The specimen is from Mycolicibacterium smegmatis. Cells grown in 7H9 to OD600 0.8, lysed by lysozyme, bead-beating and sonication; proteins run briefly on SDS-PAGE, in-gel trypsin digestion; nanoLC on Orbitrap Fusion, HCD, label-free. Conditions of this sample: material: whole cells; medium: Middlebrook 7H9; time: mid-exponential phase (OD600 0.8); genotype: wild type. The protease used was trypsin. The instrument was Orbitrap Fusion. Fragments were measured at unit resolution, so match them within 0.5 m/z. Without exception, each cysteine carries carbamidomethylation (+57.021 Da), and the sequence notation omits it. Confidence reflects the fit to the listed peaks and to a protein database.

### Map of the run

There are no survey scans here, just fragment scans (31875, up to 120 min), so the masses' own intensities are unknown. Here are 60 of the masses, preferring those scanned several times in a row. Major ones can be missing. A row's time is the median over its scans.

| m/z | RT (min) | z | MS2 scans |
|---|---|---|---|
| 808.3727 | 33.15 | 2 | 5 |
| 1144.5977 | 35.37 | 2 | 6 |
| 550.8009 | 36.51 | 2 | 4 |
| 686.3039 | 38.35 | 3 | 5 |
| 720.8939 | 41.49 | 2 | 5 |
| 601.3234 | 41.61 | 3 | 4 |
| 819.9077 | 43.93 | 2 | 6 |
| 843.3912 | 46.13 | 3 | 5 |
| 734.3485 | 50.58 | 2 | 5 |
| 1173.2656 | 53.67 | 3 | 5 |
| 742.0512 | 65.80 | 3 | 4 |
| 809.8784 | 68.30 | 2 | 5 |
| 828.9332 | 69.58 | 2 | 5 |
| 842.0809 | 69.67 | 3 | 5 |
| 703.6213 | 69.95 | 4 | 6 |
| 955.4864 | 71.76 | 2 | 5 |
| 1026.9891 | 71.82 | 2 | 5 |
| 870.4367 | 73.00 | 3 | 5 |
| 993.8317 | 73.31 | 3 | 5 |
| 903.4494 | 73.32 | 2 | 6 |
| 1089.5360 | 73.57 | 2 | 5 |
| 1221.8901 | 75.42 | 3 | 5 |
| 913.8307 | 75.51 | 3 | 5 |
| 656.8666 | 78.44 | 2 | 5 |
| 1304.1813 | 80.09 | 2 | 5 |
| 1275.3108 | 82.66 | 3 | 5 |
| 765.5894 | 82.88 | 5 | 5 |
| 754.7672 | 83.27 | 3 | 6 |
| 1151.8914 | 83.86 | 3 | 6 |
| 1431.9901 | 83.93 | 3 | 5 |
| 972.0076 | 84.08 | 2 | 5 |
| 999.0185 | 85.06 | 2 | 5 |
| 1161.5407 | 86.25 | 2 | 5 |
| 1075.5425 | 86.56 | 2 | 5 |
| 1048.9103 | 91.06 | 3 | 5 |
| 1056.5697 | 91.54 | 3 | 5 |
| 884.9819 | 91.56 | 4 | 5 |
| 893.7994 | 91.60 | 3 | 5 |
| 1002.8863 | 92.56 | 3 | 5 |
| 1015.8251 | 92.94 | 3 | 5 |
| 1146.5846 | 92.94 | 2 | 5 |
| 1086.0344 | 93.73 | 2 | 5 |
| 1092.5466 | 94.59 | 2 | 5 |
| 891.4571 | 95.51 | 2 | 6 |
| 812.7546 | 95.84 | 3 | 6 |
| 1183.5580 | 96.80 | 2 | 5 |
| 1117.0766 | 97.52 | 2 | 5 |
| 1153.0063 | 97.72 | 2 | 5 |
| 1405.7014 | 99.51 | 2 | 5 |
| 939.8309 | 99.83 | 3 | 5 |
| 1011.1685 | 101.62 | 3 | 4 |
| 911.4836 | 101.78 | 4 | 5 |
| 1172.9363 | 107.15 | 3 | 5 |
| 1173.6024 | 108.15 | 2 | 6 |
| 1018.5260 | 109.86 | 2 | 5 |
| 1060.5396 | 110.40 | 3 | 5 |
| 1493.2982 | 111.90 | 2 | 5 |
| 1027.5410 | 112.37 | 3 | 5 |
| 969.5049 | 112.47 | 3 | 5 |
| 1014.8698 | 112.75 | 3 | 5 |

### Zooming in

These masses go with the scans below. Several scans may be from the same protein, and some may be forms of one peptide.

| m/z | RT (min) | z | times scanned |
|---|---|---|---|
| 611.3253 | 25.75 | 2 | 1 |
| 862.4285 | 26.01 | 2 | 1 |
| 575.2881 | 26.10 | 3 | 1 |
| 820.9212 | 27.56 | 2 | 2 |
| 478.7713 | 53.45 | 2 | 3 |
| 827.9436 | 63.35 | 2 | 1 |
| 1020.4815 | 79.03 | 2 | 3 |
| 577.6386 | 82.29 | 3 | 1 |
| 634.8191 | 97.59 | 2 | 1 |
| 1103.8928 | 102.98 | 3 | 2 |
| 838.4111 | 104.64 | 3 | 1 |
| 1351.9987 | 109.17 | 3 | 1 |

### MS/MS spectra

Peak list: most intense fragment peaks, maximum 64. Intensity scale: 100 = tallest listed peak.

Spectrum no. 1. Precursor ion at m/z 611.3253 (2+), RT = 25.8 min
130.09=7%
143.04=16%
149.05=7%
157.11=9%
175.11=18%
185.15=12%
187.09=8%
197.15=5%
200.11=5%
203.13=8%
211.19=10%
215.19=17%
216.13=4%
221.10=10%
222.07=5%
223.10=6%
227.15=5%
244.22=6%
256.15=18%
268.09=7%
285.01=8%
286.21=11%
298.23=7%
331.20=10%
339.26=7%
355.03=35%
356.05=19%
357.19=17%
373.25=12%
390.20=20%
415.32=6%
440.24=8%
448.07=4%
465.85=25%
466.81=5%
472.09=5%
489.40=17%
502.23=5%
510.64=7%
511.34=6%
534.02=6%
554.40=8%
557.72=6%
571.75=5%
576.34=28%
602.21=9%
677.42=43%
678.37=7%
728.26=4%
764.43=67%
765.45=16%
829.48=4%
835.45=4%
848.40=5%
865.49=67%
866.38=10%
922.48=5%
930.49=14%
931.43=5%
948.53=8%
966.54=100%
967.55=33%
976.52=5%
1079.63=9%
Fragment ions: y1 +R = 175.11, y4 +GGT = 390.20, y5 +V = 489.40, y6 +S = 576.34, y7 +T = 677.42, y8 +S = 764.43, y9 +T = 865.49, y10 +T = 966.54, y11 +I = 1079.63, b2 +AA = 143.04, b3 +I = 256.15, b4 +T = 357.19, y1-H2O = 157.11, y4-NH3 = 373.25, y9-NH3 = 848.40, y10-H2O = 948.53, b5-H2O = 440.24, p-H2O 2+ = 602.21, y7 M+1 = 678.37, y8 M+1 = 765.45, y9 M+1 = 866.38, y10 M+1 = 967.55
Possible identities: {"AAITTSTSVGGTR": "99%"}
From: Endoribonuclease L-PSP family protein (MSMEG_6875, A0R7D9)

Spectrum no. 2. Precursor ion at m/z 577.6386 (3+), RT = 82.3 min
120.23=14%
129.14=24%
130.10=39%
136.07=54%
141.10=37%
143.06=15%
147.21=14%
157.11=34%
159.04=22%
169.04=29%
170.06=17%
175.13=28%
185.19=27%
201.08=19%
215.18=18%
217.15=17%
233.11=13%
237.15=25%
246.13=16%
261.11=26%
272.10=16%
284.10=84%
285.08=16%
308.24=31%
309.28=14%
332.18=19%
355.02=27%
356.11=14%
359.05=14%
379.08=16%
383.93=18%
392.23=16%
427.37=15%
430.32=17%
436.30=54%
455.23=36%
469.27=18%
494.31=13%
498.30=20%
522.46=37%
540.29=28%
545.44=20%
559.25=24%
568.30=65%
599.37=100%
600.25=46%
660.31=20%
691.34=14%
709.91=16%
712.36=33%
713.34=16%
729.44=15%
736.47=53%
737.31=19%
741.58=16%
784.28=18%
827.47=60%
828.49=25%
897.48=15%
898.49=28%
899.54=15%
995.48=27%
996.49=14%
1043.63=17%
Fragment ions: y1 +R = 175.13, y4 +GFG = 436.30, y5 +Y = 599.37, y6 +I = 712.36, y7 +D = 827.47, y8 +A = 898.49, y9 +P = 995.48, y9 2+ = 498.30, b2 +VH = 237.15, b3 +A = 308.24, b4 +F = 455.23, b5 +L = 568.30, b7 +PA = 736.47, y1-H2O = 157.11, y2-NH3 = 215.18, b14-H2O 2+ = 741.58, imm(F) = 120.23, imm(Y) = 136.07, y5 M+1 = 600.25, y6 M+1 = 713.34, b7 M+1 = 737.31, y7 M+1 = 828.49, y8 M+1 = 899.54, y9 M+1 = 996.49
Possible identities: {"VHAFLPAPADIYGFGR": "99%"}
From: Endoribonuclease L-PSP family protein (MSMEG_6875, A0R7D9)

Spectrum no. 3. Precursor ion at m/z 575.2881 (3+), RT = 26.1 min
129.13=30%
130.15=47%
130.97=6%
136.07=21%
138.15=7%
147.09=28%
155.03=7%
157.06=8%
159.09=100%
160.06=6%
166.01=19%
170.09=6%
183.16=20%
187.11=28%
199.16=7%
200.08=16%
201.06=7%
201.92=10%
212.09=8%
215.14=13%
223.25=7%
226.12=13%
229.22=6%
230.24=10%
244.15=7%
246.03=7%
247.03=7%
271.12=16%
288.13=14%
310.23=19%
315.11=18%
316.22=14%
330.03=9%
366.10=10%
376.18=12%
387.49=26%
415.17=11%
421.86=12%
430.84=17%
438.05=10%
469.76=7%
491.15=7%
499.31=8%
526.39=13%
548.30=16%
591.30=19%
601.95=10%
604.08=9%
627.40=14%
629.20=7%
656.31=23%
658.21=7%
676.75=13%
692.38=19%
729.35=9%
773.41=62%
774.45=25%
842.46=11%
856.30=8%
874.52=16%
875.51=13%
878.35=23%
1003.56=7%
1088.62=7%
Fragment ions: y1 +K = 147.09, y3 +KT = 376.18, y4 +D = 491.15, y5 +G = 548.30, y7 +PQ = 773.41, y8 +T = 874.52, y8 2+ = 438.05, y10 +TL = 1088.62, b2 +AQ = 200.08, b3 +D = 315.11, y1-H2O = 129.13, y1-NH3 = 130.15, imm(Y) = 136.07, y7 M+1 = 774.45
Possible identities: {"AQDASYTLTPQGDKTK": "99%"}
From: Cyclase/dehydrase (MSMEI_5584, I7GFP2)

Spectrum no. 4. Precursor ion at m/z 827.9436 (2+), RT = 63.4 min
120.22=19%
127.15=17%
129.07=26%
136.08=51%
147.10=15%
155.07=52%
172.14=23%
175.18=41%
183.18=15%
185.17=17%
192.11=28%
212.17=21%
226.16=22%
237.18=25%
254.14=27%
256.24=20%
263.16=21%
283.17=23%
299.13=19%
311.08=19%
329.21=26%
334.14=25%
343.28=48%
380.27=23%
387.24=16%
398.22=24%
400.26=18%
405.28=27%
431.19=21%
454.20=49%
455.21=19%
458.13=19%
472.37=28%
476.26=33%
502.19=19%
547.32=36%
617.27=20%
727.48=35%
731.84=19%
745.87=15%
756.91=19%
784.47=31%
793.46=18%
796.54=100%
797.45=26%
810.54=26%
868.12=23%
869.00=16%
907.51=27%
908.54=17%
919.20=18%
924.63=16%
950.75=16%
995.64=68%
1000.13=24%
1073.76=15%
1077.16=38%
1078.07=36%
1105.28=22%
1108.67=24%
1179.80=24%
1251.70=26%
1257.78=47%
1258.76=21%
Fragment ions: y1 +K = 147.10, y3 +PV = 343.28, y4 +E = 472.37, y8 = 796.54, y9 +Q = 924.63, y10 +A = 995.64, y11 +I = 1108.67, y12 +A = 1179.80, y15 2+ +FDA = 756.91, b4 = 405.28, b5 +A = 476.26, b6 +A = 547.32, b4-H2O = 387.24, imm(F) = 120.22, y8 M+1 = 797.45
Possible identities: {"AAFDAAIAQPGAVEPVK": "99%"}
From: Endoribonuclease L-PSP family protein (MSMEG_6875, A0R7D9)

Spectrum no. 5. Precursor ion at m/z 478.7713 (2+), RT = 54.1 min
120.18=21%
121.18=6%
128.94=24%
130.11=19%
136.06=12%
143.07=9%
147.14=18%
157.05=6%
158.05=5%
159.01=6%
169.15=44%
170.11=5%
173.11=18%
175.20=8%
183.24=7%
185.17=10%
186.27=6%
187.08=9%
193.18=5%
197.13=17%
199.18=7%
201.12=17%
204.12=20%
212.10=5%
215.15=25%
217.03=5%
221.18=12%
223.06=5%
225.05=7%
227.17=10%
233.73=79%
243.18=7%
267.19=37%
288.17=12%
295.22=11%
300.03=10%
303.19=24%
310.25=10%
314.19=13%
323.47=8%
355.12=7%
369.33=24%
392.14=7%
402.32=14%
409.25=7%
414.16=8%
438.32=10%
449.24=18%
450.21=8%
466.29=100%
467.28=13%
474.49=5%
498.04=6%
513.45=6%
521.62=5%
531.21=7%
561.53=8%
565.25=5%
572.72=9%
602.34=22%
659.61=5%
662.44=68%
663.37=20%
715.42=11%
Fragment ions: y1 +R = 175.20, y3 +PP = 369.33, y4 +P = 466.29, y4 2+ = 233.73, y5 +V = 565.25, y6 +P = 662.44, b2 +FF = 295.22, b3 +P = 392.14, y1-H2O = 157.05, y4-NH3 = 449.24, a2 = 267.19, y4 M+1 = 467.28, y6 M+1 = 663.37
Possible identities: {"FFPVPPPR": "99%"}
From: Endoribonuclease L-PSP family protein (MSMEG_6875, A0R7D9)

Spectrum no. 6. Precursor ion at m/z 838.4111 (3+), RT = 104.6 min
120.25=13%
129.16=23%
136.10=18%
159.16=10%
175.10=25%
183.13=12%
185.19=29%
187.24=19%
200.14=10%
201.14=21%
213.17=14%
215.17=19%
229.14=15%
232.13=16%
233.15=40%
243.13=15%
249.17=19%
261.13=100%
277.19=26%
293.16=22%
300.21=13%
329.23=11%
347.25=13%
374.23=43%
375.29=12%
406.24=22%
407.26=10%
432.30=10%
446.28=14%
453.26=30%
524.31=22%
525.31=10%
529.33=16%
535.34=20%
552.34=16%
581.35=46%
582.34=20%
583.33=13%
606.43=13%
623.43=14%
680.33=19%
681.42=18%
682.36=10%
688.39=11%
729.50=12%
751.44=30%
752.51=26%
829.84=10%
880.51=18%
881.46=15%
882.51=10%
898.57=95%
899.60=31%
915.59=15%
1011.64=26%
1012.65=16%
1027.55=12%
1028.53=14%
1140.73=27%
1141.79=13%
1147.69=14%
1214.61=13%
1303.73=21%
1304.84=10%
Fragment ions: -
Possible identities: unassigned

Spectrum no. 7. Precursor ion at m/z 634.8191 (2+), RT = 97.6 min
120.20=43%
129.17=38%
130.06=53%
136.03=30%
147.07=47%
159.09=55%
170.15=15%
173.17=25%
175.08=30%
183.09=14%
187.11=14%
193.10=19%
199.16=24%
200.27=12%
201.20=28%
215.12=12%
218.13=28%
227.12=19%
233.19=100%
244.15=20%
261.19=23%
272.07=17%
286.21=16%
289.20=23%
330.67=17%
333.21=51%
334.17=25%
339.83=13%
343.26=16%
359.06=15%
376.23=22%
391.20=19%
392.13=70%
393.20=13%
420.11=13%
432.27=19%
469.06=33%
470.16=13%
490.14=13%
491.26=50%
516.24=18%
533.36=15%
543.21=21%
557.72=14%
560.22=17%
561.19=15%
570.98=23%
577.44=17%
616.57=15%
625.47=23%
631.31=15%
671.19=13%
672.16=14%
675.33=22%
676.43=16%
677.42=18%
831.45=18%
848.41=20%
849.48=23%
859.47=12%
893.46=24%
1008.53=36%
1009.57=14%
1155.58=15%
Fragment ions: y1 +K = 147.07, y2 +W = 333.21, y3 +V = 432.27, y4 +Q = 560.22, y5 +D = 675.33, y7 +AF = 893.46, y8 +D = 1008.53, y9 +F = 1155.58, b2 +LF = 261.19, b3 +D = 376.23, y1-H2O = 129.17, y1-NH3 = 130.06, a2 = 233.19, imm(F) = 120.20, imm(W) = 159.09, y8 M+1 = 1009.57
Possible identities: {"LFDAFDQVWK": "99%"}
From: Endoribonuclease L-PSP family protein (MSMEG_6875, A0R7D9)

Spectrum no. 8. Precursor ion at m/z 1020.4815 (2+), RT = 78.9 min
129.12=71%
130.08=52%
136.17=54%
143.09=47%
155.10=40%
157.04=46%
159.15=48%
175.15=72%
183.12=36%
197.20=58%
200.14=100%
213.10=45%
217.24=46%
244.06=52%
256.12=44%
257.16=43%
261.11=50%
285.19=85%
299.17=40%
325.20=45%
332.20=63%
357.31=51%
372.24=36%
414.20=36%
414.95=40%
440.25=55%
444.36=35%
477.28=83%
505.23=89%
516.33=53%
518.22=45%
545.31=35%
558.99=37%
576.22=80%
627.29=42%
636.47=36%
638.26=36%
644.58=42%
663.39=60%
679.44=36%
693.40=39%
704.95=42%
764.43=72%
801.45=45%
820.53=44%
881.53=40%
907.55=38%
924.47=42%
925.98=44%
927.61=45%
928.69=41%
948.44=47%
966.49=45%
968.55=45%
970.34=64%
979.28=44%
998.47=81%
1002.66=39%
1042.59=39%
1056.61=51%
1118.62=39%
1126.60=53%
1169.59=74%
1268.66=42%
Fragment ions: y2 +NK = 261.11, y4 +SE = 477.28, y5 +W = 663.39, y6 +T = 764.43, y7 +Y = 927.61, y8 +E = 1056.61, y9 +I = 1169.59, y10 +V = 1268.66, b2 +AA = 143.09, b3 +G = 200.14, b5 +LT = 414.20, y1-H2O = 129.12, imm(Y) = 136.17, imm(W) = 159.15
Possible identities: {"AAGLTDDQVIEYTWSENK": "99%"}
From: Cyclase/dehydrase (MSMEI_5584, I7GFP2)

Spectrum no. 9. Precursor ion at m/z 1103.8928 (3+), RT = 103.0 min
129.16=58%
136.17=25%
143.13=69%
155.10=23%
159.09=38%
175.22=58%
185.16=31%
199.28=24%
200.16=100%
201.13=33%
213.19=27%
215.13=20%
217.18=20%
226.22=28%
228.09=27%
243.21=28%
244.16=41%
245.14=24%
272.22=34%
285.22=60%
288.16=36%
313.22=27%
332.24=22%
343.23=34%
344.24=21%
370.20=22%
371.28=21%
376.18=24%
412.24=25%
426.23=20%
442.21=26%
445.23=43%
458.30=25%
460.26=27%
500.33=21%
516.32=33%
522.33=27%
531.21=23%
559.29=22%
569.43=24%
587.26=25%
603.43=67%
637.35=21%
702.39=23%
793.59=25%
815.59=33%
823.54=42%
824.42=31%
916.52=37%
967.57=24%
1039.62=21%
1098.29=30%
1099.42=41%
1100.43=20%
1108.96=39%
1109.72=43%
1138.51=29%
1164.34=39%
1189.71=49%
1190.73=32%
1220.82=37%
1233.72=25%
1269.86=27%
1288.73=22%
Fragment ions: y4 = 445.23, y5 +A = 516.32, y6 +S = 603.43, y7 +V = 702.39, y8 +L = 815.59, y9 +T = 916.52, y11 +SW = 1189.71, y12 +V = 1288.73, y19 2+ = 1099.42, y22 2+ +VIE = 1269.86, b2 +AA = 143.13, b3 +G = 200.16, b4 +L = 313.22, y1-H2O = 129.16, y2-NH3 = 243.21, y3-H2O = 370.20, p-H2O 3+ = 1098.29, imm(Y) = 136.17, imm(W) = 159.09, y11 M+1 = 1190.73
Possible identities: {"AAGLTDDQVIEYTWSENKVSWTLVSAGQLK": "90%"}
From: Cyclase/dehydrase (MSMEI_5584, I7GFP2)

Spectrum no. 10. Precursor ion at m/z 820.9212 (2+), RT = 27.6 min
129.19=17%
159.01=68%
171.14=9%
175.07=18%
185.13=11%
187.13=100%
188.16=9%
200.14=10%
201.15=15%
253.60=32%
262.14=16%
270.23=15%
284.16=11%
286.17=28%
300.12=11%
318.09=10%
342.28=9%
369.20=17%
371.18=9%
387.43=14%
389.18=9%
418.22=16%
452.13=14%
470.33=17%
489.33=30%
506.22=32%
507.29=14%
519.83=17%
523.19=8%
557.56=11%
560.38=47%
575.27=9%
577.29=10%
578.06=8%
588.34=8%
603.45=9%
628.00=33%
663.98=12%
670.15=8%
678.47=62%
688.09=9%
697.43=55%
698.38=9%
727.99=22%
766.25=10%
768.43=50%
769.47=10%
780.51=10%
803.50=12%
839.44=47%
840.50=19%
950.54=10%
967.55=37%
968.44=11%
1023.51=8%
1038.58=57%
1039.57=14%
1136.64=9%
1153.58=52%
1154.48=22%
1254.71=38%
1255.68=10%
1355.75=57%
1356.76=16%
Fragment ions: y1 +R = 175.07, y2 +S = 262.14, y4 +GV = 418.22, y5 +A = 489.33, y6 +A = 560.38, y7 +H = 697.43, y8 +A = 768.43, y9 +A = 839.44, y10 +Q = 967.55, y11 +A = 1038.58, y11 2+ = 519.83, y12 +D = 1153.58, y13 +T = 1254.71, y13 2+ = 628.00, y14 +T = 1355.75, y14 2+ = 678.47, y15 2+ +V = 727.99, b2 +SV = 187.13, b3 +V = 286.17, y10-NH3 = 950.54, y14-NH3 2+ = 670.15, b4-H2O = 369.20, b5-H2O = 470.33, a2 = 159.01, a6 = 575.27, y7 M+1 = 698.38, y8 M+1 = 769.47, y9 M+1 = 840.50, y10 M+1 = 968.44, y11 M+1 = 1039.57, y12 M+1 = 1154.48, y13 M+1 = 1255.68, y14 M+1 = 1356.76
Possible identities: {"SVVTTDAQAAHAAGVSR": "99%"}
From: Delta(24)-sterol reductase (MSMEG_6283, A0R5R4)

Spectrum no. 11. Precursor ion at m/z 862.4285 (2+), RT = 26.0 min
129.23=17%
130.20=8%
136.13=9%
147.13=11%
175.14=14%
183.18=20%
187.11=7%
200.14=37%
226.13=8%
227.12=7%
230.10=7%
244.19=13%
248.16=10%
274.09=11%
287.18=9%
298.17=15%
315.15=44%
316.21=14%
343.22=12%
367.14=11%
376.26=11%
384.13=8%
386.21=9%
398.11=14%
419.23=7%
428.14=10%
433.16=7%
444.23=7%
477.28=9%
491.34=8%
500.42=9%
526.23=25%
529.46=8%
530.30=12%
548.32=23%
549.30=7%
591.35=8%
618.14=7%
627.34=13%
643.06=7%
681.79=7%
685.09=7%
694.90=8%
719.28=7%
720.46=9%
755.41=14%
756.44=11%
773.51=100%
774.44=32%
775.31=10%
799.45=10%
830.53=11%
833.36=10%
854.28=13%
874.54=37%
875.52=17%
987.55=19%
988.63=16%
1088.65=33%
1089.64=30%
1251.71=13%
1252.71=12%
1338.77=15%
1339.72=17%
Same neutral mass as scan 3, in a different charge state and at about the same time. Recurring here: that scan's b3, y1, y3, y4, y5, y7, y8 and y10.
Fragment ions: y1 +K = 147.13, y2 +T = 248.16, y3 +K = 376.26, y4 +D = 491.34, y5 +G = 548.32, y7 +PQ = 773.51, y8 +T = 874.54, y9 +L = 987.55, y10 +T = 1088.65, y11 +Y = 1251.71, y12 +S = 1338.77, b2 +AQ = 200.14, b3 +D = 315.15, b4 +A = 386.21, y1-H2O = 129.23, y2-H2O = 230.10, y5-H2O = 530.30, y7-H2O = 755.41, b2-NH3 = 183.18, b3-NH3 = 298.17, b7-H2O = 719.28, b7-NH3 = 720.46, b8-NH3 = 833.36, a3 = 287.18, imm(Y) = 136.13, y5 M+1 = 549.30, y7 M+1 = 774.44, y8 M+1 = 875.52, y11 M+1 = 1252.71
Possible identities: {"AQDASYTLTPQGDKTK": "99%"}
From: Cyclase/dehydrase (MSMEI_5584, I7GFP2)

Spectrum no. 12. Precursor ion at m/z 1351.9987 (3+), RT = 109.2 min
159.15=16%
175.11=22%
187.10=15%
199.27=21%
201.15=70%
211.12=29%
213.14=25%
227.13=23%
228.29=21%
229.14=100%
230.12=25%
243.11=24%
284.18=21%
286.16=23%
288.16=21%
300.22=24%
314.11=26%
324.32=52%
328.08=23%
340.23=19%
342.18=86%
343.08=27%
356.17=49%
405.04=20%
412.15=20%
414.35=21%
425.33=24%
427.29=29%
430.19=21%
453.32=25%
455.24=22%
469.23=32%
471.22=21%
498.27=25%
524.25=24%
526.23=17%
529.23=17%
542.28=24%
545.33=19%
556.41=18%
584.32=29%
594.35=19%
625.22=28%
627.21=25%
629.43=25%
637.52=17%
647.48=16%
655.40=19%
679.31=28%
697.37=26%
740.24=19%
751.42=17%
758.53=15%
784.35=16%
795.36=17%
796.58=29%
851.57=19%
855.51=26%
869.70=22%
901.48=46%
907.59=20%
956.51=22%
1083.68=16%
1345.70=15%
Fragment ions: y1 +R = 175.11, y3 +TE = 405.04, y5 +EI = 647.48, y7 +HA = 855.51, y8 +T = 956.51, y15 2+ = 901.48, y19 3+ = 740.24, b2 +EV = 229.14, b3 +L = 342.18, b4 +I = 455.24, b5 +E = 584.32, b6 +A = 655.40, y2-H2O = 286.16, y5-H2O = 629.43, b2-H2O = 211.12, a2 = 201.15, a4 = 427.29, y5 2+ or b3-H2O = 324.32, imm(W) = 159.15
Possible identities: {"EVLIEASPEEILDVIADVESTPSWSPQYTHAEITER": "90%"}
From: Cyclase/dehydrase (MSMEI_5584, I7GFP2)

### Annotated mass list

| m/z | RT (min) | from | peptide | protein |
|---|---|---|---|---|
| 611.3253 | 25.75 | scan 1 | AAITTSTSVGGTR | Endoribonuclease L-PSP family protein (A0R7D9) |
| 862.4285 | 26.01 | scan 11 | AQDASYTLTPQGDKTK | Cyclase/dehydrase (I7GFP2) |
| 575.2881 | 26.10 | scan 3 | AQDASYTLTPQGDKTK | Cyclase/dehydrase (I7GFP2) |
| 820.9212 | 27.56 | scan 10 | SVVTTDAQAAHAAGVSR | Delta(24)-sterol reductase (A0R5R4) |
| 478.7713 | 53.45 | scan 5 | FFPVPPPR | Endoribonuclease L-PSP family protein (A0R7D9) |
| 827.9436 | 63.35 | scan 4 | AAFDAAIAQPGAVEPVK | Endoribonuclease L-PSP family protein (A0R7D9) |
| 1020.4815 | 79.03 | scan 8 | AAGLTDDQVIEYTWSENK | Cyclase/dehydrase (I7GFP2) |
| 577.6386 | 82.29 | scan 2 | VHAFLPAPADIYGFGR | Endoribonuclease L-PSP family protein (A0R7D9) |
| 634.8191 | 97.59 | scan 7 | LFDAFDQVWK | Endoribonuclease L-PSP family protein (A0R7D9) |
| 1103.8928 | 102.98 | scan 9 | AAGLTDDQVIEYTWSENKVSWTLVSAGQLK | Cyclase/dehydrase (I7GFP2) |
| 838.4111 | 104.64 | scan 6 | no label | - |
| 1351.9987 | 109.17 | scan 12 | EVLIEASPEEILDVIADVESTPSWSPQYTHAEITER | Cyclase/dehydrase (I7GFP2) |

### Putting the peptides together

- Scans 1, 2, 4, 5 and 7: 5 peptides of Endoribonuclease L-PSP family protein (MSMEG_6875, A0R7D9). These scans cover residues 94-103, 105-112, 311-343 and 353-365 of its 376 residues.
- Scans 3, 8, 9, 11 and 12: 4 peptides of Cyclase/dehydrase (MSMEI_5584, I7GFP2). These scans cover residues 8-43 and 58-103 of its 146 residues.